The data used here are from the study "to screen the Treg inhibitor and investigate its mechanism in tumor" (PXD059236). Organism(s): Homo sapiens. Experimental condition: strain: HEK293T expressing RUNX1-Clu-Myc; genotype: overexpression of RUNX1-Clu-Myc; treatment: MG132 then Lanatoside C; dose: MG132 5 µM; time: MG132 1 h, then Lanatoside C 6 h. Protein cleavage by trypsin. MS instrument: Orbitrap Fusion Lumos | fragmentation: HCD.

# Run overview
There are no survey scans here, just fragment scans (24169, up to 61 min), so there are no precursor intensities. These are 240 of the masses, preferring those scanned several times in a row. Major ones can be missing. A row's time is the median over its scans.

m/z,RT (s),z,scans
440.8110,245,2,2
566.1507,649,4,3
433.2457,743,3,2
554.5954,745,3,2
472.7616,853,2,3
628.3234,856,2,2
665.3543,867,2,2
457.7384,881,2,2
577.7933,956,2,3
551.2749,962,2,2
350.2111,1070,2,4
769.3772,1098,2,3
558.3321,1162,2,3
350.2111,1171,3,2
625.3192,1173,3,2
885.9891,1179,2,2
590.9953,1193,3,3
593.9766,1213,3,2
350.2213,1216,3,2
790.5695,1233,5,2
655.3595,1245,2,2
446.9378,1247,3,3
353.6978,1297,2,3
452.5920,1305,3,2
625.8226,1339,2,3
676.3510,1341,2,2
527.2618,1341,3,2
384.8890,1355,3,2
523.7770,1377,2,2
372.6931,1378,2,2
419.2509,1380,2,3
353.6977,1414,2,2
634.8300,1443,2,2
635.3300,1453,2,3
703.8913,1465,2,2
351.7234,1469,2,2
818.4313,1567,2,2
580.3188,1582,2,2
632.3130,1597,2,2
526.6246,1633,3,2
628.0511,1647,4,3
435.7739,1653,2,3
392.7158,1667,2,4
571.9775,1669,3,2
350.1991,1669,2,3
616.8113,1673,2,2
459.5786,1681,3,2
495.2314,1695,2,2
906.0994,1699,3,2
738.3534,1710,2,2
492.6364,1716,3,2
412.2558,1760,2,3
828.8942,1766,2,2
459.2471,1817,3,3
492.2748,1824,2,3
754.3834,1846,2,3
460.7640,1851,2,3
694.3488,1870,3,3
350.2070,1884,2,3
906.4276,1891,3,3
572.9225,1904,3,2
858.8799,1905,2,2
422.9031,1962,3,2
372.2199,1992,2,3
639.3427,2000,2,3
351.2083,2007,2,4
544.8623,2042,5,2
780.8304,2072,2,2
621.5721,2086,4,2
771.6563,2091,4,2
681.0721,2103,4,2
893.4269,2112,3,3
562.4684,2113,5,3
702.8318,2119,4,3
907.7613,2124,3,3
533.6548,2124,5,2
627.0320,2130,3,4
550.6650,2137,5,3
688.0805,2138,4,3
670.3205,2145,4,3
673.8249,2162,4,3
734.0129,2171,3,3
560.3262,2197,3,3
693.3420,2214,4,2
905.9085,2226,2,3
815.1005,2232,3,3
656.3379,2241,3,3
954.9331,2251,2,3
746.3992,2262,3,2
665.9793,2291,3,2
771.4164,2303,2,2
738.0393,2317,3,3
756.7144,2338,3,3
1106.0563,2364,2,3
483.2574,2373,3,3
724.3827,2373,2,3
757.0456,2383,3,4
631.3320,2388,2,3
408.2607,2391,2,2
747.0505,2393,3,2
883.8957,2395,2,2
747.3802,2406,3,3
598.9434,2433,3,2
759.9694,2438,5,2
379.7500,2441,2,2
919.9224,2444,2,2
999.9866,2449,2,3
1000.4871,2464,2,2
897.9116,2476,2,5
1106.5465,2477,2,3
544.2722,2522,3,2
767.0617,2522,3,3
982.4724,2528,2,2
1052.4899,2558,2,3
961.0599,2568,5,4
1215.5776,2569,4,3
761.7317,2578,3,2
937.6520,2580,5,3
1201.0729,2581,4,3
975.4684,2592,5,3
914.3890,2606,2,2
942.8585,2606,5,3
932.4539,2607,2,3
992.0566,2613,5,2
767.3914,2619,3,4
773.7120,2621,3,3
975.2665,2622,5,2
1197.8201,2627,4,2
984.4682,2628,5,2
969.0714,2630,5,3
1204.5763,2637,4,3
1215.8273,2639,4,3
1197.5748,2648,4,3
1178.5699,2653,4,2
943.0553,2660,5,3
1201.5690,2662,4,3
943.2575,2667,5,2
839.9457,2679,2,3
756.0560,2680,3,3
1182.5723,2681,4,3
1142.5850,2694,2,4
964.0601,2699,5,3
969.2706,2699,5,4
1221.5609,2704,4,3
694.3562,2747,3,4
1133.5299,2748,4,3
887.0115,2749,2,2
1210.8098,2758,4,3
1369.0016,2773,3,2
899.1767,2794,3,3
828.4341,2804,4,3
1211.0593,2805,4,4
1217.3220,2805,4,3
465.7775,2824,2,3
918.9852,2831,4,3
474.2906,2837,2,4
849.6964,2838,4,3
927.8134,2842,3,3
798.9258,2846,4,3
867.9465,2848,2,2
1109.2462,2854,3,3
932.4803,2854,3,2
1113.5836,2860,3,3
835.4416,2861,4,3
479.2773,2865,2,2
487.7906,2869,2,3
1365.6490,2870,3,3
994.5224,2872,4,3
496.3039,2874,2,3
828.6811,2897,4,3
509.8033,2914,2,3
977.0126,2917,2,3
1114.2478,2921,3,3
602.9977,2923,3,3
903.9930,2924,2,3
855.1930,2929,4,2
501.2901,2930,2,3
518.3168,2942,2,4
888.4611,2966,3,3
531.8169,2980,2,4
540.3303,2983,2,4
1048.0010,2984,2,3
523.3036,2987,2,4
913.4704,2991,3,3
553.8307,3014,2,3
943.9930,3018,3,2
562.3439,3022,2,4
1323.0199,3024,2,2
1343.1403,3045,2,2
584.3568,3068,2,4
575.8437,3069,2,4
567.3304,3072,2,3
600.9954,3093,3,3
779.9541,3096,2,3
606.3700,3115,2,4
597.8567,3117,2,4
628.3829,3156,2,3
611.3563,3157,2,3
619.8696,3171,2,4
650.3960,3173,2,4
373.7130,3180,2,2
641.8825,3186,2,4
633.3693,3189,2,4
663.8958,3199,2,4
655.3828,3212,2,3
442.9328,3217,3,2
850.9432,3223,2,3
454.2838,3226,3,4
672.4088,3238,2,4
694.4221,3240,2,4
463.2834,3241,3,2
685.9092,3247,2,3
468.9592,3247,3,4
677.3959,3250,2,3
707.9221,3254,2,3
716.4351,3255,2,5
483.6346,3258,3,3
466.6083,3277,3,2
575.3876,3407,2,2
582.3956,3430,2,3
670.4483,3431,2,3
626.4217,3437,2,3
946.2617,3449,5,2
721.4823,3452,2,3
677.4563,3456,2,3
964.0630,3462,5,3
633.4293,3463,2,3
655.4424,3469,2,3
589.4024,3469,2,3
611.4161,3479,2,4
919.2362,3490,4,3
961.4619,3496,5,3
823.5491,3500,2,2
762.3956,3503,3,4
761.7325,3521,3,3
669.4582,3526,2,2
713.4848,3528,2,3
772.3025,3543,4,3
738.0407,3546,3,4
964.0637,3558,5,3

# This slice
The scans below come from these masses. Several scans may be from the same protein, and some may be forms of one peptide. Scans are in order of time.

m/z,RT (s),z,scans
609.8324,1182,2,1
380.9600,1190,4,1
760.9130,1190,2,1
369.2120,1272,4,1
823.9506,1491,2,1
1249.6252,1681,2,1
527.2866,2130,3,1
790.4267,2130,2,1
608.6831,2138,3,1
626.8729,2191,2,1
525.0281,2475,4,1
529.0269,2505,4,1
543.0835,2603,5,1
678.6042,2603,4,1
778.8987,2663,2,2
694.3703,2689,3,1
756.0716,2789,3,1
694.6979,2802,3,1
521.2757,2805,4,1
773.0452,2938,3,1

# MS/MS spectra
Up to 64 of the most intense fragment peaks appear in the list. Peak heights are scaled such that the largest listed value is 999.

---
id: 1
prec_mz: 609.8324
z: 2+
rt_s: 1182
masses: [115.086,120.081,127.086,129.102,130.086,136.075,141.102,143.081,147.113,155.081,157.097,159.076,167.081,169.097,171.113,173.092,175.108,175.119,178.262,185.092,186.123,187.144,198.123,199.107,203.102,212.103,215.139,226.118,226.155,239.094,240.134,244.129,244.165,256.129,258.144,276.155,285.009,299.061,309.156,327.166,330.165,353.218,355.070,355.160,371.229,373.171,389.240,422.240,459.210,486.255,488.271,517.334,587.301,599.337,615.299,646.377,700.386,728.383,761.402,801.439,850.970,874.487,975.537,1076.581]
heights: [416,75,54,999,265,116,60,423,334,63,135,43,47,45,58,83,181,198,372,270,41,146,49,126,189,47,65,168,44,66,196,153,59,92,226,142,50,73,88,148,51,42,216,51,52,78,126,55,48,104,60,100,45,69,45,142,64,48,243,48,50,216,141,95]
Interpreted peaks:
| m/z | ion |
|---|---|
| 147.113 | y1 +K |
| 276.155 | y2 +E |
| 389.240 | y3 +I |
| 517.334 | y4 +K |
| 646.377 | y5 +E |
| 761.402 | y6 +D |
| 874.487 | y7 +L |
| 975.537 | y8 +T |
| 488.271 | y8 2+ |
| 1076.581 | y9 +T |
| 143.081 | b2 +AA |
| 244.129 | b3 +T |
| 129.102 | y1-H2O |
| 130.086 | y1-NH3 |
| 258.144 | y2-H2O |
| 371.229 | y3-H2O |
| 226.118 | b3-H2O |
| 327.166 | b4-H2O |
| 115.086 | a2 |
| 155.081 | AT-H2O internal |
| 173.092 | AT internal |
| 175.108 | TT-CO internal |
| 185.092 | TT-H2O internal |
| 187.144 | TL-CO internal |
| 203.102 | TT internal |
| 215.139 | TL internal |
| 330.165 | TLD internal |
| 355.160 | DEK-H2O internal |
| 373.171 | DEK internal |
| 459.210 | TLDE internal |
| 486.255 | LDEK internal |
Top hit: AATTLDEKIEK
P(correct): 0.99
Competing matches: none in contention

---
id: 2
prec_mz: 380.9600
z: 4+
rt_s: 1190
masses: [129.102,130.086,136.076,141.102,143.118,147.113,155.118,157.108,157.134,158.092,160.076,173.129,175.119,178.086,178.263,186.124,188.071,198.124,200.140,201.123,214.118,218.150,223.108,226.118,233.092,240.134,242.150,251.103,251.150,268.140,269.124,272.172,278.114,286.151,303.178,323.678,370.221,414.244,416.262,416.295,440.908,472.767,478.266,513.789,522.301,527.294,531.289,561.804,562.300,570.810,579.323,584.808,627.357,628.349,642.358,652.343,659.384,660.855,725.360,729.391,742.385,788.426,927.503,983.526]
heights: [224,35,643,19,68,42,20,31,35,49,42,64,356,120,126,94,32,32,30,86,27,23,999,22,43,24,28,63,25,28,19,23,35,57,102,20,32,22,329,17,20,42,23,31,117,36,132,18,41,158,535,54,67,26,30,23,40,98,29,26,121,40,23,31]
Interpreted peaks:
| m/z | ion |
|---|---|
| 175.119 | y1 +R |
| 303.178 | y2 +Q |
| 416.262 | y3 +I |
| 531.289 | y4 +D |
| 659.384 | y5 +K |
| 788.426 | y6 +E |
| 472.767 | y7 2+ +R |
| 522.301 | y8 2+ +V |
| 579.323 | y9 2+ +N |
| 660.855 | y10 2+ +Y |
| 440.908 | y10 3+ |
| 201.123 | b2 +LS |
| 157.108 | y1-H2O |
| 158.092 | y1-NH3 |
| 286.151 | y2-NH3 |
| 642.358 | y5-NH3 |
| 927.503 | y7-NH3 |
| 513.789 | y8-NH3 2+ |
| 570.810 | y9-NH3 2+ |
| 652.343 | y10-NH3 2+ |
| 173.129 | a2 |
| 186.124 | NV-CO internal |
| 214.118 | NV internal |
| 223.108 | SY-CO internal |
| 233.092 | SY-H2O internal |
| 242.150 | IQ internal |
| 251.103 | SY internal |
| 278.114 | YN internal |
| 370.221 | NVR internal |
| 414.244 | REK internal |
| 136.076 | immonium Y |
Top hit: LSYNVREKDIQR
P(correct): 0.99
Competing matches: none in contention

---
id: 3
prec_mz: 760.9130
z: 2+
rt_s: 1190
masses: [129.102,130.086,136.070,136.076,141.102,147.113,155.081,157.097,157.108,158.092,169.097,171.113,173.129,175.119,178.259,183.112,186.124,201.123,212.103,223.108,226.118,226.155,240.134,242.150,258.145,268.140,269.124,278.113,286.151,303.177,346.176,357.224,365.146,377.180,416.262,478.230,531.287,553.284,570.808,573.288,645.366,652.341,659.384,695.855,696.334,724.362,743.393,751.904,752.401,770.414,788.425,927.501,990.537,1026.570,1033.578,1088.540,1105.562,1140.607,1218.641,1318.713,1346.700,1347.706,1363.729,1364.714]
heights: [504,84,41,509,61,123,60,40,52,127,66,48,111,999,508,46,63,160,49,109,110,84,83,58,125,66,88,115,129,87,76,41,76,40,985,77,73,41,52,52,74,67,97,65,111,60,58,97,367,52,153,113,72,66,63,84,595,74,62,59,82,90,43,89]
Same neutral mass as scan 2, at another charge and at about the same time. The peaks in common include that scan's b2, y1, y2, y3, y4, y5 and y6.
Interpreted peaks:
| m/z | ion |
|---|---|
| 175.119 | y1 +R |
| 303.177 | y2 +Q |
| 416.262 | y3 +I |
| 531.287 | y4 +D |
| 659.384 | y5 +K |
| 788.425 | y6 +E |
| 201.123 | b2 +LS |
| 478.230 | b4 +YN |
| 990.537 | b8 |
| 1105.562 | b9 +D |
| 553.284 | b9 2+ |
| 1218.641 | b10 +I |
| 1346.700 | b11 +Q |
| 157.108 | y1-H2O |
| 158.092 | y1-NH3 |
| 286.151 | y2-NH3 |
| 770.414 | y6-H2O |
| 927.501 | y7-NH3 |
| 1026.570 | y8-NH3 |
| 1140.607 | y9-NH3 |
| 570.808 | y9-NH3 2+ |
| 652.341 | y10-NH3 2+ |
| 695.855 | y11-NH3 2+ |
| 183.112 | b2-H2O |
| 346.176 | b3-H2O |
| 1088.540 | b9-NH3 |
| 173.129 | a2 |
| 1318.713 | a11 |
| 751.904 | parent-H2O 2+ |
| 752.401 | parent-NH3 2+ |
| 240.134 | EK-H2O internal |
| 242.150 | IQ internal |
| 258.145 | EK internal |
| 278.113 | YN internal |
| 365.146 | SYN internal |
| 377.180 | YNV internal |
| 136.076 | immonium Y |
| 1347.706 | b11 iso1 |
Top hit: LSYNVREKDIQR
P(correct): 0.99
Competing matches: none in contention

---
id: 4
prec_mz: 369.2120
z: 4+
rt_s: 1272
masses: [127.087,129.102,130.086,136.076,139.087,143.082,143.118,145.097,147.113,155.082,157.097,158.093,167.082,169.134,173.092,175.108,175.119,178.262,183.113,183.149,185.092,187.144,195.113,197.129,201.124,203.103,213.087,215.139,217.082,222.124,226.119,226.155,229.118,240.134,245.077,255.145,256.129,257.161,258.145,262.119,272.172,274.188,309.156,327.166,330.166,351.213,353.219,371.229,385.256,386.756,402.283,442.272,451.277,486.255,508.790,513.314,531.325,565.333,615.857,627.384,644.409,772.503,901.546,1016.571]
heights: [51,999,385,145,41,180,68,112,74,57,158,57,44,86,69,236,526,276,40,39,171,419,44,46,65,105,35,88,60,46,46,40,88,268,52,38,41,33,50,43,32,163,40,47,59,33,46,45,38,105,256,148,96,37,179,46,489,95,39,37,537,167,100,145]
Compared with scan 1, the neutral mass is about 255.17 Da heavier. Shared peaks include scan 1's b2. Moved by the same mass: scan 1's y1 to 402.283 (y3 here), y2 to 531.325 (y4 here), y3 to 644.409 (y5 here), y4 to 772.503 (y6 here), y5 to 901.546 (y7 here).
Interpreted peaks:
| m/z | ion |
|---|---|
| 175.119 | y1 +R |
| 274.188 | y2 +V |
| 402.283 | y3 +K |
| 531.325 | y4 +E |
| 644.409 | y5 +I |
| 772.503 | y6 +K |
| 386.756 | y6 2+ |
| 901.546 | y7 +E |
| 451.277 | y7 2+ |
| 1016.571 | y8 +D |
| 508.790 | y8 2+ |
| 565.333 | y9 2+ +L |
| 615.857 | y10 2+ +T |
| 143.082 | b2 +AA |
| 158.093 | y1-NH3 |
| 257.161 | y2-NH3 |
| 385.256 | y3-NH3 |
| 513.314 | y4-H2O |
| 627.384 | y5-NH3 |
| 442.272 | y7-H2O 2+ |
| 226.119 | b3-H2O |
| 327.166 | b4-H2O |
| 145.097 | AT-CO internal |
| 155.082 | AT-H2O internal |
| 173.092 | AT internal |
| 175.108 | TT-CO internal |
| 185.092 | TT-H2O internal |
| 187.144 | TL-CO internal |
| 197.129 | TL-H2O internal |
| 201.124 | LD-CO internal |
| 203.103 | TT internal |
| 215.139 | TL internal |
| 217.082 | DE-CO internal |
| 229.118 | LD internal |
| 240.134 | EK-H2O internal |
| 245.077 | DE internal |
| 258.145 | EK internal |
| 330.166 | TLD internal |
| 353.219 | EKI-H2O internal |
| 371.229 | EKI internal |
| 486.255 | LDEK internal |
Top hit: AATTLDEKIEKVR
P(correct): 0.99
Competing matches: none in contention

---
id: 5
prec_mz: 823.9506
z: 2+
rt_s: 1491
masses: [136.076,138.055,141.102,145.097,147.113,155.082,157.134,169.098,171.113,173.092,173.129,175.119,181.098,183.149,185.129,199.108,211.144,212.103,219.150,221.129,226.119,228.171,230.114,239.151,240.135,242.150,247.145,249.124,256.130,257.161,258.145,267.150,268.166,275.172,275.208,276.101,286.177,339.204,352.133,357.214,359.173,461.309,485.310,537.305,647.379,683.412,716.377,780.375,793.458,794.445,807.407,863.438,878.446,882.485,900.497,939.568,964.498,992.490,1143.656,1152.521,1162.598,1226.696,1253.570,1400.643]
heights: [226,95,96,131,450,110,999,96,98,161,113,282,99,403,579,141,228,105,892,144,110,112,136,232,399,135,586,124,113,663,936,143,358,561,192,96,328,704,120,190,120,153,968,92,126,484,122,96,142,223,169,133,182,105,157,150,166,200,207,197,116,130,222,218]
Interpreted peaks:
| m/z | ion |
|---|---|
| 147.113 | y1 +K |
| 275.172 | y2 +Q |
| 485.310 | y4 +PI |
| 683.412 | y6 +PT |
| 939.568 | y8 +KQ |
| 1143.656 | y10 +GF |
| 185.129 | b2 +AI |
| 286.177 | b3 +T |
| 357.214 | b4 +A |
| 964.498 | b9 |
| 1162.598 | b11 +PT |
| 257.161 | y2-H2O |
| 258.145 | y2-NH3 |
| 793.458 | y7-H2O |
| 794.445 | y7-NH3 |
| 1226.696 | y11-CH4SO |
| 268.166 | b3-H2O |
| 339.204 | b4-H2O |
| 900.497 | b9-CH4SO |
| 157.134 | a2 |
| 145.097 | TA-CO internal |
| 155.082 | TA-H2O internal |
| 171.113 | PT-CO internal |
| 173.092 | TA internal |
| 181.098 | PT-H2O internal |
| 183.149 | PI-CO internal |
| 199.108 | PT internal |
| 211.144 | PI internal |
| 226.119 | QP internal |
| 242.150 | IQ internal |
| 276.101 | AM[Oxidation]G internal |
| 352.133 | M[Oxidation]GF internal |
| 537.305 | PTPIQ internal |
Top hit: AITAM[Oxidation]GFKQPTPIQK
P(correct): 0.99
Competing matches: none in contention

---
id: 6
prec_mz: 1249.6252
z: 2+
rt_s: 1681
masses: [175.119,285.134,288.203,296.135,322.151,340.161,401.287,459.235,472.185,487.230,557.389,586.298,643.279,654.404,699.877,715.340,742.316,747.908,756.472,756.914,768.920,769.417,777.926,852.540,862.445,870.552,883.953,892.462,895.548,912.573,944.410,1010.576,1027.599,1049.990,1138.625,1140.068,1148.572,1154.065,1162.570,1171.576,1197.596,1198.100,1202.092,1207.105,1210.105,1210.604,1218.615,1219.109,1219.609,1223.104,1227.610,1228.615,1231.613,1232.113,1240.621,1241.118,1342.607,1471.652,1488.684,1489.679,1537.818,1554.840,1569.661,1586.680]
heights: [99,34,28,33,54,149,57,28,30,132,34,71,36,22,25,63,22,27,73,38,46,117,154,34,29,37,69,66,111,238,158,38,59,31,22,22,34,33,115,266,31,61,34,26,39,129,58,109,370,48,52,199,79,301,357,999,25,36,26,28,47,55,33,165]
Interpreted peaks:
| m/z | ion |
|---|---|
| 175.119 | y1 +R |
| 288.203 | y2 +I |
| 401.287 | y3 +L |
| 557.389 | y4 +R |
| 912.573 | y7 +QIN |
| 1027.599 | y8 +D |
| 1554.840 | y13 |
| 777.926 | y13 2+ |
| 892.462 | y16 2+ +GGD |
| 1148.572 | y20 2+ |
| 340.161 | b3 +TTH |
| 487.230 | b4 +F |
| 586.298 | b5 +V |
| 715.340 | b6 +E |
| 944.410 | b9 +GGD |
| 1342.607 | b13 |
| 1471.652 | b14 +E |
| 1586.680 | b15 +D |
| 1162.570 | b21 2+ |
| 654.404 | y5-NH3 |
| 895.548 | y7-NH3 |
| 1010.576 | y8-NH3 |
| 1138.625 | y9-H2O |
| 1537.818 | y13-NH3 |
| 768.920 | y13-H2O 2+ |
| 769.417 | y13-NH3 2+ |
| 883.953 | y16-NH3 2+ |
| 1140.068 | y20-NH3 2+ |
| 322.151 | b3-H2O |
| 1569.661 | b15-NH3 |
| 1154.065 | b21-NH3 2+ |
| 459.235 | a4 |
| 1240.621 | parent-H2O 2+ |
| 1241.118 | parent-NH3 2+ |
| 285.134 | HF internal |
Top hit: TTHFVEGGDAGNREDQINRLIR
P(correct): 0.99
Competing matches: none in contention

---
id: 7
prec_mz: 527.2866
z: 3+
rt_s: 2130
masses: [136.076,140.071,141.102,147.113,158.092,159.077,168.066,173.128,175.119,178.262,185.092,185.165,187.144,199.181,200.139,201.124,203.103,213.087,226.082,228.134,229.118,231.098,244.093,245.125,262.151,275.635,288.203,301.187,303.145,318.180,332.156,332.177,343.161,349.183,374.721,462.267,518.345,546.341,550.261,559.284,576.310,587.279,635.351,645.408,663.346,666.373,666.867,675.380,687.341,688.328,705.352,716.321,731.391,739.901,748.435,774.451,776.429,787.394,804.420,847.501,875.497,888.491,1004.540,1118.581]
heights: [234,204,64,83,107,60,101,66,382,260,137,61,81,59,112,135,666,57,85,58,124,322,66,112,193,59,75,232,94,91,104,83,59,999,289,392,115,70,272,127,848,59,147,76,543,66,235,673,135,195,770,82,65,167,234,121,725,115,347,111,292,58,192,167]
Interpreted peaks:
| m/z | ion |
|---|---|
| 175.119 | y1 +R |
| 262.151 | y2 +S |
| 349.183 | y3 +S |
| 462.267 | y4 +L |
| 576.310 | y5 +N |
| 705.352 | y6 +E |
| 804.420 | y7 +V |
| 675.380 | y11 2+ |
| 739.901 | y12 2+ +E |
| 231.098 | b2 +TE |
| 550.261 | b4 +YR |
| 275.635 | b4 2+ |
| 663.346 | b5 +L |
| 332.177 | b5 2+ |
| 776.429 | b6 +I |
| 875.497 | b7 +V |
| 1004.540 | b8 +E |
| 1118.581 | b9 +N |
| 158.092 | y1-NH3 |
| 245.125 | y2-NH3 |
| 332.156 | y3-NH3 |
| 559.284 | y5-NH3 |
| 687.341 | y6-H2O |
| 688.328 | y6-NH3 |
| 787.394 | y7-NH3 |
| 666.373 | y11-H2O 2+ |
| 666.867 | y11-NH3 2+ |
| 731.391 | y12-NH3 2+ |
| 213.087 | b2-H2O |
| 203.103 | a2 |
| 635.351 | a5 |
| 748.435 | a6 |
| 847.501 | a7 |
| 173.128 | LS-CO internal |
| 200.139 | NL-CO internal |
| 201.124 | LS internal |
| 226.082 | EN-H2O internal |
| 228.134 | NL internal |
| 229.118 | VE internal |
| 244.093 | EN internal |
| 343.161 | VEN internal |
| 546.341 | YRLI internal |
| 136.076 | immonium Y |
Top hit: TEYRLIVENLSSR
P(correct): 0.99
Competing matches: none in contention

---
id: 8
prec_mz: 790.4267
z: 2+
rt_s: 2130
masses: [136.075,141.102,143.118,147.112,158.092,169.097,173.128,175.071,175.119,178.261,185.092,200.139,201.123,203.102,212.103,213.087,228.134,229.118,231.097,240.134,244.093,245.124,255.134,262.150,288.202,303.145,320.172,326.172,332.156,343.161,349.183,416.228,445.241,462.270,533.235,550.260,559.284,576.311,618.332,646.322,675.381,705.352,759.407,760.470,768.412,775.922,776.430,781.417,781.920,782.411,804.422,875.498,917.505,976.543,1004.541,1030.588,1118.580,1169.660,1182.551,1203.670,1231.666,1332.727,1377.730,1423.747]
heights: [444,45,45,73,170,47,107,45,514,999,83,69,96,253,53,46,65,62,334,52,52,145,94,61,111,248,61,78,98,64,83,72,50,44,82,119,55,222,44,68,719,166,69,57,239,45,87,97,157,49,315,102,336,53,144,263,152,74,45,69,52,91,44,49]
Same neutral mass as scan 7, at another charge and at about the same time. Shared peaks include that scan's y1, y2, y3, y4, y5, y6, y7 and y11 2+.
Interpreted peaks:
| m/z | ion |
|---|---|
| 175.119 | y1 +R |
| 262.150 | y2 +S |
| 349.183 | y3 +S |
| 462.270 | y4 +L |
| 576.311 | y5 +N |
| 705.352 | y6 +E |
| 804.422 | y7 +V |
| 917.505 | y8 +I |
| 1030.588 | y9 +L |
| 675.381 | y11 2+ +YR |
| 231.097 | b2 +TE |
| 550.260 | b4 +YR |
| 776.430 | b6 +LI |
| 875.498 | b7 +V |
| 1004.541 | b8 +E |
| 1118.580 | b9 +N |
| 1231.666 | b10 +L |
| 158.092 | y1-NH3 |
| 245.124 | y2-NH3 |
| 332.156 | y3-NH3 |
| 445.241 | y4-NH3 |
| 559.284 | y5-NH3 |
| 1169.660 | y10-NH3 |
| 1332.727 | y11-NH3 |
| 213.087 | b2-H2O |
| 533.235 | b4-NH3 |
| 646.322 | b5-NH3 |
| 759.407 | b6-NH3 |
| 203.102 | a2 |
| 976.543 | a8 |
| 1203.670 | a10 |
| 781.417 | parent-H2O 2+ |
| 173.128 | LS-CO internal |
| 175.071 | SS internal |
| 200.139 | NL-CO internal |
| 201.123 | LS internal |
| 228.134 | NL internal |
| 229.118 | VE internal |
| 244.093 | EN internal |
| 320.172 | YR internal |
| 343.161 | VEN internal |
| 136.075 | immonium Y |
| 781.920 | parent-H2O 2+ iso1 |
Top hit: TEYRLIVENLSSR
P(correct): 0.99
Competing matches: none in contention

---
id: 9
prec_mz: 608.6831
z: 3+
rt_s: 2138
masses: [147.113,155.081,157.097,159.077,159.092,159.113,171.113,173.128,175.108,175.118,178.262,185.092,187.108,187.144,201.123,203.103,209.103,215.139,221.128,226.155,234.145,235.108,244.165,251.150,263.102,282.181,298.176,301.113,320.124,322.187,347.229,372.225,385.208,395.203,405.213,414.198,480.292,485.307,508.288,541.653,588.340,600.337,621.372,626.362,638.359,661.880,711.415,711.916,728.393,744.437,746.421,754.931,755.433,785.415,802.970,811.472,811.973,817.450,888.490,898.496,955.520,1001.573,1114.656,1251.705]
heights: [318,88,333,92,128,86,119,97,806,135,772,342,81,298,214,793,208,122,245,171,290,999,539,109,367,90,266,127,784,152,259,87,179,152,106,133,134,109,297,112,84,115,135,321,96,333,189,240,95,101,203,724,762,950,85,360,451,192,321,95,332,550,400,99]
Interpreted peaks:
| m/z | ion |
|---|---|
| 147.113 | y1 +K |
| 234.145 | y2 +S |
| 347.229 | y3 +L |
| 746.421 | y6 +RQD |
| 817.450 | y7 +A |
| 888.490 | y8 +A |
| 1001.573 | y9 +L |
| 1114.656 | y10 +L |
| 1251.705 | y11 +H |
| 626.362 | y11 2+ |
| 661.880 | y12 2+ +A |
| 711.415 | y13 2+ +V |
| 754.931 | y14 2+ +S |
| 811.472 | y15 2+ +I |
| 203.103 | b2 +TT |
| 185.092 | b2-H2O |
| 298.176 | b3-H2O |
| 385.208 | b4-H2O |
| 175.108 | a2 |
| 322.187 | AHL internal |
| 395.203 | SVAH internal |
| 711.916 | y13 2+ iso1 |
| 755.433 | y14 2+ iso1 |
| 811.973 | y15 2+ iso1 |
Top hit: TTISVAHLLAARQDLSK
P(correct): 0.99
Competing matches: none in contention

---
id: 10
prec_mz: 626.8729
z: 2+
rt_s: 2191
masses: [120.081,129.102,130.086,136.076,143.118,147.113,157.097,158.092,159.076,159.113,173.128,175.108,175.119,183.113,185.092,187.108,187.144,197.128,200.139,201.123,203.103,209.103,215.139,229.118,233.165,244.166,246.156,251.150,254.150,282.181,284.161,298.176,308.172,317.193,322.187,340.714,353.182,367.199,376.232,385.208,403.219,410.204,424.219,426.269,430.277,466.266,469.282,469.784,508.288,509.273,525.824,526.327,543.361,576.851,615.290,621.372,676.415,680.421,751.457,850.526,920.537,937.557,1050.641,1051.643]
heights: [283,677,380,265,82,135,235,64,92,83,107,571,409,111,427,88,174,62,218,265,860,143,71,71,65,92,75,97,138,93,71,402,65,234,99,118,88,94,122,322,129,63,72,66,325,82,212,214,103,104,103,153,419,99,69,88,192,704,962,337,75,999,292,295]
Compared with scan 9, the neutral mass is about 571.30 Da lighter. The peaks in common include scan 9's b2. Shifted by that mass: scan 9's y6 to 175.119 (y1 here), y7 to 246.156 (y2 here), y8 to 317.193 (y3 here), y9 to 430.277 (y4 here), y10 to 543.361 (y5 here).
Interpreted peaks:
| m/z | ion |
|---|---|
| 175.119 | y1 +R |
| 246.156 | y2 +A |
| 317.193 | y3 +A |
| 430.277 | y4 +L |
| 543.361 | y5 +L |
| 680.421 | y6 +H |
| 340.714 | y6 2+ |
| 751.457 | y7 +A |
| 376.232 | y7 2+ |
| 850.526 | y8 +V |
| 937.557 | y9 +S |
| 469.282 | y9 2+ |
| 1050.641 | y10 +I |
| 525.824 | y10 2+ |
| 203.103 | b2 +TT |
| 403.219 | b4 +IS |
| 158.092 | y1-NH3 |
| 920.537 | y9-NH3 |
| 185.092 | b2-H2O |
| 298.176 | b3-H2O |
| 385.208 | b4-H2O |
| 175.108 | a2 |
| 159.113 | SV-CO internal |
| 173.128 | IS-CO internal |
| 183.113 | IS-H2O internal |
| 187.108 | SV internal |
| 187.144 | TI-CO internal |
| 197.128 | TI-H2O internal |
| 201.123 | IS internal |
| 209.103 | AH internal |
| 215.139 | TI internal |
| 251.150 | HL internal |
| 308.172 | VAH internal |
| 322.187 | AHL internal |
| 469.784 | y9 2+ iso1 |
| 1051.643 | y10 iso1 |
Top hit: TTISVAHLLAAR
P(correct): 0.99
Competing matches: none in contention

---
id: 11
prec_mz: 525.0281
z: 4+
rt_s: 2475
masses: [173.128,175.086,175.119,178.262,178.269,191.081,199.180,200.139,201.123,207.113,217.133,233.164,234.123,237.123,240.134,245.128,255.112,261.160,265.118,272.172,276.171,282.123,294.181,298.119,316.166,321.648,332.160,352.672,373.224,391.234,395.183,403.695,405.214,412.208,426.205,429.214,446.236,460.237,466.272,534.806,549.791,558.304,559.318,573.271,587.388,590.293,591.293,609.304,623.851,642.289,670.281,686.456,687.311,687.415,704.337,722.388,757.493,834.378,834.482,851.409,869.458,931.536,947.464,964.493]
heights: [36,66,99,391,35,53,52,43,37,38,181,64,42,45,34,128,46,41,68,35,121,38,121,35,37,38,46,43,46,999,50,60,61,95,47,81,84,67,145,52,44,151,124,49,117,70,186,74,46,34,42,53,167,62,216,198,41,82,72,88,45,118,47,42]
Interpreted peaks:
| m/z | ion |
|---|---|
| 175.119 | y1 +R |
| 272.172 | y2 +P |
| 446.236 | y4 +SS |
| 559.318 | y5 +L |
| 687.415 | y6 +K |
| 834.482 | y7 +F |
| 931.536 | y8 +P |
| 466.272 | y8 2+ |
| 623.851 | y10 2+ +LW[Oxidation] |
| 276.171 | b2 +FK |
| 405.214 | b3 +E |
| 590.293 | b5 +AN |
| 704.337 | b6 +N |
| 352.672 | b6 2+ |
| 851.409 | b7 +F |
| 426.205 | b7 2+ |
| 964.493 | b8 +L |
| 429.214 | y4-NH3 |
| 558.304 | y9-H2O 2+ |
| 573.271 | b5-NH3 |
| 687.311 | b6-NH3 |
| 834.378 | b7-NH3 |
| 947.464 | b8-NH3 |
| 373.224 | PFK internal |
Top hit: FKEANNFLW[Oxidation]PFKLSSPR
P(correct): 0.90
Competing matches: none in contention

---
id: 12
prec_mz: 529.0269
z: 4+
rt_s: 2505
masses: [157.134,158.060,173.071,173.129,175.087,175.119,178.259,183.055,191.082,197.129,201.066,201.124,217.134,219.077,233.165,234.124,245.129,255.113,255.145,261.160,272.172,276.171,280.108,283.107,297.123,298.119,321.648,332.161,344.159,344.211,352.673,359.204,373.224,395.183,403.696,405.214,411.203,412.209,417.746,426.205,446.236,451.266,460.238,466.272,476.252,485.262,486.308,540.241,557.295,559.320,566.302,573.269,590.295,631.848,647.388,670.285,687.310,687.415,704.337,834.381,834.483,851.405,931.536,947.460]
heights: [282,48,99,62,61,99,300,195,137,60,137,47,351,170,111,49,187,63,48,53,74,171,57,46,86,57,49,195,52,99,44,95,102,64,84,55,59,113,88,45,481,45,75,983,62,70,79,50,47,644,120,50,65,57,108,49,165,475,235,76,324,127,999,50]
Against scan 11, this peptide measures about 16.00 Da heavier. Shared peaks include that scan's y1, y2, y4, y5, y6, y7, y8 and y8 2+. Shifted by that mass, divided by the ion's charge: scan 11's y10 2+ to 631.848.
Interpreted peaks:
| m/z | ion |
|---|---|
| 175.119 | y1 +R |
| 272.172 | y2 +P |
| 359.204 | y3 +S |
| 446.236 | y4 +S |
| 559.320 | y5 +L |
| 687.415 | y6 +K |
| 344.211 | y6 2+ |
| 834.483 | y7 +F |
| 417.746 | y7 2+ |
| 931.536 | y8 +P |
| 466.272 | y8 2+ |
| 631.848 | y10 2+ +LW[Dioxidation] |
| 460.238 | y15 4+ |
| 276.171 | b2 +FK |
| 405.214 | b3 +E |
| 476.252 | b4 +A |
| 590.295 | b5 +N |
| 704.337 | b6 +N |
| 352.673 | b6 2+ |
| 851.405 | b7 +F |
| 426.205 | b7 2+ |
| 255.145 | y2-NH3 |
| 566.302 | y9-H2O 2+ |
| 573.269 | b5-NH3 |
| 687.310 | b6-NH3 |
| 344.159 | b6-NH3 2+ |
| 834.381 | b7-NH3 |
| 947.460 | b8-NH3 |
| 173.129 | LS-CO internal |
| 201.124 | LS internal |
| 217.134 | PF-CO internal |
| 233.165 | FL-CO internal |
| 245.129 | PF internal |
| 261.160 | FL internal |
| 332.161 | LW[Dioxidation] internal |
| 373.224 | PFK internal |
| 486.308 | PFKL internal |
Top hit: FKEANNFLW[Dioxidation]PFKLSSPR
P(correct): 0.90
Competing matches: none in contention

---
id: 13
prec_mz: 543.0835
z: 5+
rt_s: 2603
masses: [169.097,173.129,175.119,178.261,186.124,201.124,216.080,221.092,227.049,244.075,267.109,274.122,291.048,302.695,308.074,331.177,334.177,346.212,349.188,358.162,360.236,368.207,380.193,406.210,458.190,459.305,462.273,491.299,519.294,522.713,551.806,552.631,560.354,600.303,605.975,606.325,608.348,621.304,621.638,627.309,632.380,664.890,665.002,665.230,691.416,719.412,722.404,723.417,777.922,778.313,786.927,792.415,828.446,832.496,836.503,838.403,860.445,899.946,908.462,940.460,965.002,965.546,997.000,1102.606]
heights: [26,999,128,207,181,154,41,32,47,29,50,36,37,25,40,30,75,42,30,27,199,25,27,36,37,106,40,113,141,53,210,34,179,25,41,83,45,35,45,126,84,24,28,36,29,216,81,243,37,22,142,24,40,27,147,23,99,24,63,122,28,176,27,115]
Interpreted peaks:
| m/z | ion |
|---|---|
| 175.119 | y1 +R |
| 360.236 | y3 +GK |
| 459.305 | y4 +V |
| 560.354 | y5 +T |
| 723.417 | y6 +Y |
| 836.503 | y7 +I |
| 965.546 | y8 +E |
| 1102.606 | y9 +H |
| 551.806 | y9 2+ |
| 368.207 | y9 3+ |
| 608.348 | y10 2+ +I |
| 664.890 | y11 2+ +L |
| 722.404 | y12 2+ +D |
| 786.927 | y13 2+ +E |
| 860.445 | y14 2+ +M[Oxidation] |
| 940.460 | y15 2+ +C[Carbamidomethyl] |
| 627.309 | y15 3+ |
| 997.000 | y16 2+ +I |
| 665.002 | y16 3+ |
| 201.124 | b2 +SL |
| 606.325 | b6 |
| 719.412 | b7 +I |
| 832.496 | b8 +I |
| 777.922 | y13-H2O 2+ |
| 828.446 | y14-CH4SO 2+ |
| 908.462 | y15-CH4SO 2+ |
| 965.002 | y16-CH4SO 2+ |
| 173.129 | a2 |
| 691.416 | a7 |
| 186.124 | GK internal |
| 221.092 | YG internal |
| 267.109 | HE internal |
| 274.122 | IC[Carbamidomethyl] internal |
| 308.074 | C[Carbamidomethyl]M[Oxidation] internal |
| 334.177 | YGI internal |
| 349.188 | GKY internal |
| 358.162 | EDL internal |
| 380.193 | IHE internal |
| 406.210 | GKYG internal |
| 462.273 | LGKY internal |
Top hit: SLGKYGIIC[Carbamidomethyl]M[Oxidation]EDLIHEIYTVGKR
P(correct): 0.99
Competing matches: none in contention

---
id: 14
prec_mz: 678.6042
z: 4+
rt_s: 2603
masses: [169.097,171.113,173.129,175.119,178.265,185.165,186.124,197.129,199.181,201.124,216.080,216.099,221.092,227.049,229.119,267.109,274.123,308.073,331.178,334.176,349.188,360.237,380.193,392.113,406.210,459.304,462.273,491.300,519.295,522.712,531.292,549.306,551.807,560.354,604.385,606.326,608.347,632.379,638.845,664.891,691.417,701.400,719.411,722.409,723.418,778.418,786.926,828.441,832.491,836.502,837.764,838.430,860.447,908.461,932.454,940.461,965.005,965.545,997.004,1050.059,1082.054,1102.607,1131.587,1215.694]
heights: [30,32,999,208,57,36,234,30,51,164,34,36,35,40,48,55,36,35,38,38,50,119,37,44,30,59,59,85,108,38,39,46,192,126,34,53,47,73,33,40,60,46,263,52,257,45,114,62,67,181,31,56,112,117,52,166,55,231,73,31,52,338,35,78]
Same neutral mass as scan 13, at another charge and at about the same time. The peaks in common include that scan's y9 2+, y10 2+, y11 2+, y12 2+, y13 2+, y14 2+, y15 2+ and y16 2+.
Interpreted peaks:
| m/z | ion |
|---|---|
| 175.119 | y1 +R |
| 360.237 | y3 +GK |
| 459.304 | y4 +V |
| 560.354 | y5 +T |
| 723.418 | y6 +Y |
| 836.502 | y7 +I |
| 965.545 | y8 +E |
| 1102.607 | y9 +H |
| 551.807 | y9 2+ |
| 1215.694 | y10 +I |
| 608.347 | y10 2+ |
| 664.891 | y11 2+ +L |
| 722.409 | y12 2+ +D |
| 786.926 | y13 2+ +E |
| 860.447 | y14 2+ +M[Oxidation] |
| 940.461 | y15 2+ +C[Carbamidomethyl] |
| 997.004 | y16 2+ +I |
| 1082.054 | y18 2+ +GI |
| 837.764 | y21 3+ +GKY |
| 201.124 | b2 +SL |
| 549.306 | b5 +GKY |
| 606.326 | b6 +G |
| 719.411 | b7 +I |
| 832.491 | b8 +I |
| 778.418 | y13-NH3 2+ |
| 828.441 | y14-CH4SO 2+ |
| 908.461 | y15-CH4SO 2+ |
| 965.005 | y16-CH4SO 2+ |
| 1050.059 | y18-CH4SO 2+ |
| 531.292 | b5-H2O |
| 701.400 | b7-H2O |
| 173.129 | a2 |
| 691.417 | a7 |
| 171.113 | LG internal |
| 186.124 | GK internal |
| 221.092 | YG internal |
| 229.119 | DL internal |
| 267.109 | HE internal |
| 274.123 | IC[Carbamidomethyl] internal |
| 308.073 | C[Carbamidomethyl]M[Oxidation] internal |
| 334.176 | YGI internal |
| 349.188 | GKY internal |
| 380.193 | IHE internal |
| 392.113 | M[Oxidation]ED internal |
| 406.210 | GKYG internal |
| 462.273 | LGKY internal |
Top hit: SLGKYGIIC[Carbamidomethyl]M[Oxidation]EDLIHEIYTVGKR
P(correct): 0.99
Competing matches: none in contention

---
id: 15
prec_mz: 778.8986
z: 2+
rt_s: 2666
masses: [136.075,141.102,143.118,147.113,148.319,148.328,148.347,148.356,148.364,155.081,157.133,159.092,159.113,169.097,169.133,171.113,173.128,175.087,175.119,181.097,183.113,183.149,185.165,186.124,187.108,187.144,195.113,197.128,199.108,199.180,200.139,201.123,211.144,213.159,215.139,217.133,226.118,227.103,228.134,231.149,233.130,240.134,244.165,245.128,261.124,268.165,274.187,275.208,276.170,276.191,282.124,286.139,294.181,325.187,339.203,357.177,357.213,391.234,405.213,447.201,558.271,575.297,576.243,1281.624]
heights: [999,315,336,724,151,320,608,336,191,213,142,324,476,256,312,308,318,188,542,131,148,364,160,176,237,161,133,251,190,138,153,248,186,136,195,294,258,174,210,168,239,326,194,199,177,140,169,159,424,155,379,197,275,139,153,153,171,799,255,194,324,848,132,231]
Interpreted peaks:
| m/z | ion |
|---|---|
| 147.113 | y1 +K |
| 294.181 | y2 +F |
| 391.234 | y3 +P |
| 1281.624 | y10 |
| 276.170 | b2 +FK |
| 405.213 | b3 +E |
| 575.297 | y4-H2O |
| 159.092 | immonium W |
Top hit: FKEANNFLW[Oxidation]PFK
P(correct): 0.40
Competing matches: none in contention

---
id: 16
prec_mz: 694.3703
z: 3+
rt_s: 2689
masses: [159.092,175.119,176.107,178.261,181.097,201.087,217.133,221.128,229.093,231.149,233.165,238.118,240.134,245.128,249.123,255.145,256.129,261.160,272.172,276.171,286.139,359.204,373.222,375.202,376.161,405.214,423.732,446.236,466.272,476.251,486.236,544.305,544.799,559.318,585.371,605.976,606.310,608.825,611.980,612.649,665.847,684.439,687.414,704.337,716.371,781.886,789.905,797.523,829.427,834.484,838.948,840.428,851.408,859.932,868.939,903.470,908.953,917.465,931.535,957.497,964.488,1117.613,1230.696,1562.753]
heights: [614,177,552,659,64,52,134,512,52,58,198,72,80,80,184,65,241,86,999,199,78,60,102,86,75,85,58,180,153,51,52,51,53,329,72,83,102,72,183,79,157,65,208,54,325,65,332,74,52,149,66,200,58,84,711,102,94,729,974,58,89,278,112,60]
Against scan 11, this peptide measures about 15.99 Da lighter. Recurring here: scan 11's y1, y2, y4, y5, y6, y7, y8 and y8 2+.
Interpreted peaks:
| m/z | ion |
|---|---|
| 175.119 | y1 +R |
| 272.172 | y2 +P |
| 359.204 | y3 +S |
| 446.236 | y4 +S |
| 559.318 | y5 +L |
| 687.414 | y6 +K |
| 834.484 | y7 +F |
| 931.535 | y8 +P |
| 466.272 | y8 2+ |
| 1117.613 | y9 +W |
| 1230.696 | y10 +L |
| 838.948 | y14 2+ |
| 903.470 | y15 2+ +E |
| 276.171 | b2 +FK |
| 405.214 | b3 +E |
| 476.251 | b4 +A |
| 704.337 | b6 +NN |
| 851.408 | b7 +F |
| 964.488 | b8 +L |
| 255.145 | y2-NH3 |
| 201.087 | EA internal |
| 217.133 | PF-CO internal |
| 229.093 | NN internal |
| 233.165 | FL-CO internal |
| 245.128 | PF internal |
| 261.160 | FL internal |
| 373.222 | PFK internal |
| 375.202 | NFL internal |
| 376.161 | NNF internal |
| 159.092 | immonium W |
Top hit: FKEANNFLWPFKLSSPR
P(correct): 0.99
Competing matches: none in contention

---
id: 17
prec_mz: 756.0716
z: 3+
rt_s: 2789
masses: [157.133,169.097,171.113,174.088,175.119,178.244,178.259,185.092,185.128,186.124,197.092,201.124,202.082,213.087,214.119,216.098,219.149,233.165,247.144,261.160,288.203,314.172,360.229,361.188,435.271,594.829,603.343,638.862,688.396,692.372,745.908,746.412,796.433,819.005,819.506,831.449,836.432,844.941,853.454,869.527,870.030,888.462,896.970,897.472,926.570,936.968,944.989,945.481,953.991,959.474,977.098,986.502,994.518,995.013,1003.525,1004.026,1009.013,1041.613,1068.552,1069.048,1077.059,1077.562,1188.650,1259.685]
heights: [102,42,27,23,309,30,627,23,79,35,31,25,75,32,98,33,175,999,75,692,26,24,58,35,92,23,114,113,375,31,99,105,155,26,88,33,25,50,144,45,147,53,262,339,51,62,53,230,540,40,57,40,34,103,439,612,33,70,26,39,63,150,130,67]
Interpreted peaks:
| m/z | ion |
|---|---|
| 175.119 | y1 +R |
| 288.203 | y2 +I |
| 435.271 | y3 +F |
| 692.372 | y5 +QE |
| 603.343 | y9 2+ |
| 638.862 | y10 2+ +A |
| 688.396 | y11 2+ +V |
| 745.908 | y12 2+ +D |
| 796.433 | y13 2+ +T |
| 853.454 | y14 2+ +N |
| 896.970 | y15 2+ +S |
| 953.991 | y16 2+ +N |
| 1003.525 | y17 2+ +V |
| 1077.059 | y18 2+ +F |
| 261.160 | b2 +IF |
| 360.229 | b3 +V |
| 831.449 | y6-NH3 |
| 1188.650 | y9-NH3 |
| 594.829 | y9-NH3 2+ |
| 1259.685 | y10-NH3 |
| 844.941 | y14-NH3 2+ |
| 888.462 | y15-NH3 2+ |
| 944.989 | y16-H2O 2+ |
| 945.481 | y16-NH3 2+ |
| 994.518 | y17-H2O 2+ |
| 995.013 | y17-NH3 2+ |
| 1068.552 | y18-NH3 2+ |
| 233.165 | a2 |
| 169.097 | AP internal |
| 171.113 | VA internal |
| 174.088 | NS-CO internal |
| 186.124 | VN-CO internal |
| 202.082 | NS internal |
| 214.119 | VN internal |
| 216.098 | NT internal |
| 219.149 | FV-CO internal |
| 247.144 | FV internal |
| 361.188 | FVN internal |
| 746.412 | y12 2+ iso1 |
| 897.472 | y15 2+ iso1 |
| 1004.026 | y17 2+ iso1 |
| 1069.048 | y18-NH3 2+ iso1 |
| 1077.562 | y18 2+ iso1 |
Top hit: IFVNSNTDVAPFLRQEFIR
P(correct): 0.99
Competing matches: none in contention

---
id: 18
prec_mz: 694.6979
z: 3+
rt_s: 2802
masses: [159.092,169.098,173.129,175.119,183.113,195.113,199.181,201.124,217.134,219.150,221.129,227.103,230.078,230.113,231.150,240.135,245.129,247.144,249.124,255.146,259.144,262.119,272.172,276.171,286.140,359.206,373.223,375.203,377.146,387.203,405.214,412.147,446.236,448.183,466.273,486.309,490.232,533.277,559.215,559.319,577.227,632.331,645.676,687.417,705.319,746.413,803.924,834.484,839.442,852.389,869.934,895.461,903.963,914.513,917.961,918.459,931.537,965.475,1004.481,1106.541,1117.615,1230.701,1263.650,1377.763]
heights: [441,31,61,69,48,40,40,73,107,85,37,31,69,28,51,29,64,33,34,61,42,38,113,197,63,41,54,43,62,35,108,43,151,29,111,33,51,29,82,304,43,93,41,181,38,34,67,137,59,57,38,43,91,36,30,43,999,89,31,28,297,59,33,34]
Against scan 16, this peptide measures about 0.98 Da heavier. Recurring here: scan 16's y4, y5, y6, y7, y8, y8 2+, y9 and y10. Shifted by that mass, divided by the ion's charge: scan 16's b6 to 705.319, b7 to 852.389, b8 to 965.475, y14 2+ to 839.442, y15 2+ to 903.963.
Interpreted peaks:
| m/z | ion |
|---|---|
| 175.119 | y1 +R |
| 272.172 | y2 +P |
| 359.206 | y3 +S |
| 446.236 | y4 +S |
| 559.319 | y5 +L |
| 687.417 | y6 +K |
| 834.484 | y7 +F |
| 931.537 | y8 +P |
| 466.273 | y8 2+ |
| 1117.615 | y9 +W |
| 1230.701 | y10 +L |
| 1377.763 | y11 +F |
| 746.413 | y12 2+ +N |
| 803.924 | y13 2+ +N[Deamidated] |
| 839.442 | y14 2+ +A |
| 903.963 | y15 2+ +E |
| 645.676 | y16 3+ +K |
| 276.171 | b2 +FK |
| 405.214 | b3 +E |
| 705.319 | b6 +AN[Deamidated]N |
| 852.389 | b7 +F |
| 965.475 | b8 +L |
| 255.146 | y2-NH3 |
| 914.513 | y8-NH3 |
| 259.144 | b2-NH3 |
| 387.203 | b3-H2O |
| 230.113 | b4-NH3 2+ |
| 173.129 | LS-CO internal |
| 183.113 | LS-H2O internal |
| 201.124 | LS internal |
| 217.134 | PF-CO internal |
| 230.078 | N[Deamidated]N internal |
| 245.129 | PF internal |
| 262.119 | NF internal |
| 373.223 | PFK internal |
| 375.203 | NFL internal |
| 377.146 | N[Deamidated]NF internal |
| 448.183 | AN[Deamidated]NF internal |
| 486.309 | PFKL internal |
| 490.232 | N[Deamidated]NFL internal |
| 159.092 | immonium W |
Top hit: FKEAN[Deamidated]NFLWPFKLSSPR
P(correct): 0.85
Competing matches: FKEANN[Deamidated]FLWPFKLSSPR 0.10

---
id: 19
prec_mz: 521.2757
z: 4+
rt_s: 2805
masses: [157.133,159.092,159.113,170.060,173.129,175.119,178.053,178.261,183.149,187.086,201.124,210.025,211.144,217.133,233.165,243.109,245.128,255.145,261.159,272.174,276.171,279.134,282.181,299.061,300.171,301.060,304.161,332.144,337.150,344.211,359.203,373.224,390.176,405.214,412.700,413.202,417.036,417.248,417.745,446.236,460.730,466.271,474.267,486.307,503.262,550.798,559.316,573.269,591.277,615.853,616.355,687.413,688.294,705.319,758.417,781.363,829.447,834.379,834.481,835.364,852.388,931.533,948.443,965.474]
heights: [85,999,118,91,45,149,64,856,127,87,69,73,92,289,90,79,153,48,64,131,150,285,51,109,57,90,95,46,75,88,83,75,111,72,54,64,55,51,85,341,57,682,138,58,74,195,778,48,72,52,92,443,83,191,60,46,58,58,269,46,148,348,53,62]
Same neutral mass as scan 18, in a different charge state and at about the same time. Shared peaks include scan 18's y2, y3, y4, y5, y6, y7, y8 and y8 2+.
Interpreted peaks:
| m/z | ion |
|---|---|
| 175.119 | y1 +R |
| 272.174 | y2 +P |
| 359.203 | y3 +S |
| 446.236 | y4 +S |
| 559.316 | y5 +L |
| 687.413 | y6 +K |
| 344.211 | y6 2+ |
| 834.481 | y7 +F |
| 417.745 | y7 2+ |
| 931.533 | y8 +P |
| 466.271 | y8 2+ |
| 615.853 | y10 2+ +LW |
| 276.171 | b2 +FK |
| 405.214 | b3 +E |
| 591.277 | b5 +AN[Deamidated] |
| 705.319 | b6 +N |
| 852.388 | b7 +F |
| 965.474 | b8 +L |
| 255.145 | y2-NH3 |
| 550.798 | y9-NH3 2+ |
| 573.269 | b5-H2O |
| 688.294 | b6-NH3 |
| 834.379 | b7-H2O |
| 835.364 | b7-NH3 |
| 948.443 | b8-NH3 |
| 173.129 | LS-CO internal |
| 201.124 | LS internal |
| 217.133 | PF-CO internal |
| 233.165 | FL-CO internal |
| 245.128 | PF internal |
| 261.159 | FL internal |
| 300.171 | LW internal |
| 373.224 | PFK internal |
| 486.307 | PFKL internal |
| 159.092 | immonium W |
Top hit: FKEAN[Deamidated]NFLWPFKLSSPR
P(correct): 0.90
Competing matches: FKEANN[Deamidated]FLWPFKLSSPR 0.10

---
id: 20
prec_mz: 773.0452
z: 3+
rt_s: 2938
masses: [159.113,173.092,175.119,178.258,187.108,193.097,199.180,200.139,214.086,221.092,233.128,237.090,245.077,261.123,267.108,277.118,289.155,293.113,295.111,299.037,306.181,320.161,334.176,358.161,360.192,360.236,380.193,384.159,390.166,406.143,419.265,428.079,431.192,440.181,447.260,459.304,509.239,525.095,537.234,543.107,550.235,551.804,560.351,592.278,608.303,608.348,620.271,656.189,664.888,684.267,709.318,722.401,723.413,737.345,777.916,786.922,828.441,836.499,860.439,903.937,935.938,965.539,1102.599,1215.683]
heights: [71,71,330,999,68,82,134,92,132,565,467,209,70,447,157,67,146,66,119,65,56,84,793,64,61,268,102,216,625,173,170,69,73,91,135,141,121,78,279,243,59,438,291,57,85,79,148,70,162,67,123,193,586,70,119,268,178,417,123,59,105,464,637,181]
Against scan 13, the neutral mass is about 394.27 Da lighter. Recurring here: that scan's y8, y9, y9 2+, y10 2+, y11 2+, y12 2+, y13 2+ and y14 2+.
Interpreted peaks:
| m/z | ion |
|---|---|
| 175.119 | y1 +R |
| 360.236 | y3 +GK |
| 459.304 | y4 +V |
| 560.351 | y5 +T |
| 723.413 | y6 +Y |
| 836.499 | y7 +I |
| 965.539 | y8 +E |
| 1102.599 | y9 +H |
| 551.804 | y9 2+ |
| 1215.683 | y10 +I |
| 608.348 | y10 2+ |
| 664.888 | y11 2+ +L |
| 722.401 | y12 2+ +D |
| 786.922 | y13 2+ +E |
| 860.439 | y14 2+ +M[Oxidation] |
| 935.938 | y15 2+ +C[Trioxidation] |
| 221.092 | b2 +YG |
| 334.176 | b3 +I |
| 447.260 | b4 +I |
| 777.916 | y13-H2O 2+ |
| 828.441 | y14-CH4SO 2+ |
| 903.937 | y15-CH4SO 2+ |
| 193.097 | a2 |
| 306.181 | a3 |
| 419.265 | a4 |
| 245.077 | ED internal |
| 267.108 | HE internal |
| 299.037 | C[Trioxidation]M[Oxidation] internal |
| 358.161 | EDL internal |
| 380.193 | IHE internal |
| 428.079 | C[Trioxidation]M[Oxidation]E internal |
| 543.107 | C[Trioxidation]M[Oxidation]ED internal |
Top hit: YGIIC[Trioxidation]M[Oxidation]EDLIHEIYTVGKR
P(correct): 0.90
Competing matches: none in contention

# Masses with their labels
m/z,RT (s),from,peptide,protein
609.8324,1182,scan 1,AATTLDEKIEK,DDX27
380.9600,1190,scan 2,LSYNVREKDIQR,SRSF6
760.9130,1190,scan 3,LSYNVREKDIQR,SRSF6
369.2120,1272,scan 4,AATTLDEKIEKVR,DDX27
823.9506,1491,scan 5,AITAM[Oxidation]GFKQPTPIQK,DDX27
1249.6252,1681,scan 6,TTHFVEGGDAGNREDQINRLIR,RPL7
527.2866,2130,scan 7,TEYRLIVENLSSR,SRSF6 (or a close relative)
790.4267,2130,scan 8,TEYRLIVENLSSR,SRSF6 (or a close relative)
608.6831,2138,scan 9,TTISVAHLLAARQDLSK,FAM98A
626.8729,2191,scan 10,TTISVAHLLAAR,FAM98A
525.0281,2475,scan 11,FKEANNFLW[Oxidation]PFKLSSPR,RPL7
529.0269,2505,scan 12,FKEANNFLW[Dioxidation]PFKLSSPR,RPL7
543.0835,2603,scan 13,SLGKYGIIC[Carbamidomethyl]M[Oxidation]EDLIHEIYTVGKR,RPL7
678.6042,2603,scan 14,SLGKYGIIC[Carbamidomethyl]M[Oxidation]EDLIHEIYTVGKR,RPL7
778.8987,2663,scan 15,FKEANNFLW[Oxidation]PFK (only a guess),"RPL7, if the peptide is right"
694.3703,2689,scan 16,FKEANNFLWPFKLSSPR,RPL7
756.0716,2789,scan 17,IFVNSNTDVAPFLRQEFIR,DDX27
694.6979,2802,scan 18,FKEAN[Deamidated]NFLWPFKLSSPR (site uncertain),RPL7
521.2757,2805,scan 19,FKEAN[Deamidated]NFLWPFKLSSPR (site uncertain),RPL7
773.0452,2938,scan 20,YGIIC[Trioxidation]M[Oxidation]EDLIHEIYTVGKR,RPL7

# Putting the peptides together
- Scans 1, 4, 5 and 17: 4 peptides of Probable ATP-dependent RNA helicase DDX27 (DDX27, Q96GQ7). These scans cover residues 82-94, 201-215 and 392-410 of its 765 residues.
- Scans 2, 3, 7 and 8: 2 peptides of Serine/arginine-rich splicing factor 6 (SRSF6, Q13247). These scans cover residues 9-20 and 108-120 of its 344 residues. 1 of the peptides could also come from a close relative.
- Scans 6, 11, 12, 13, 14, 16, 18, 19 and 20: 4 peptides of Large ribosomal subunit protein uL30 (RPL7, P18124). These scans cover residues 178-217 and 224-245 of its 248 residues. Scan 15 may belong here too.
- Scans 9 and 10: 2 peptides of Protein FAM98A (FAM98A, Q8NCA5). These scans cover residues 261-277 of its 518 residues.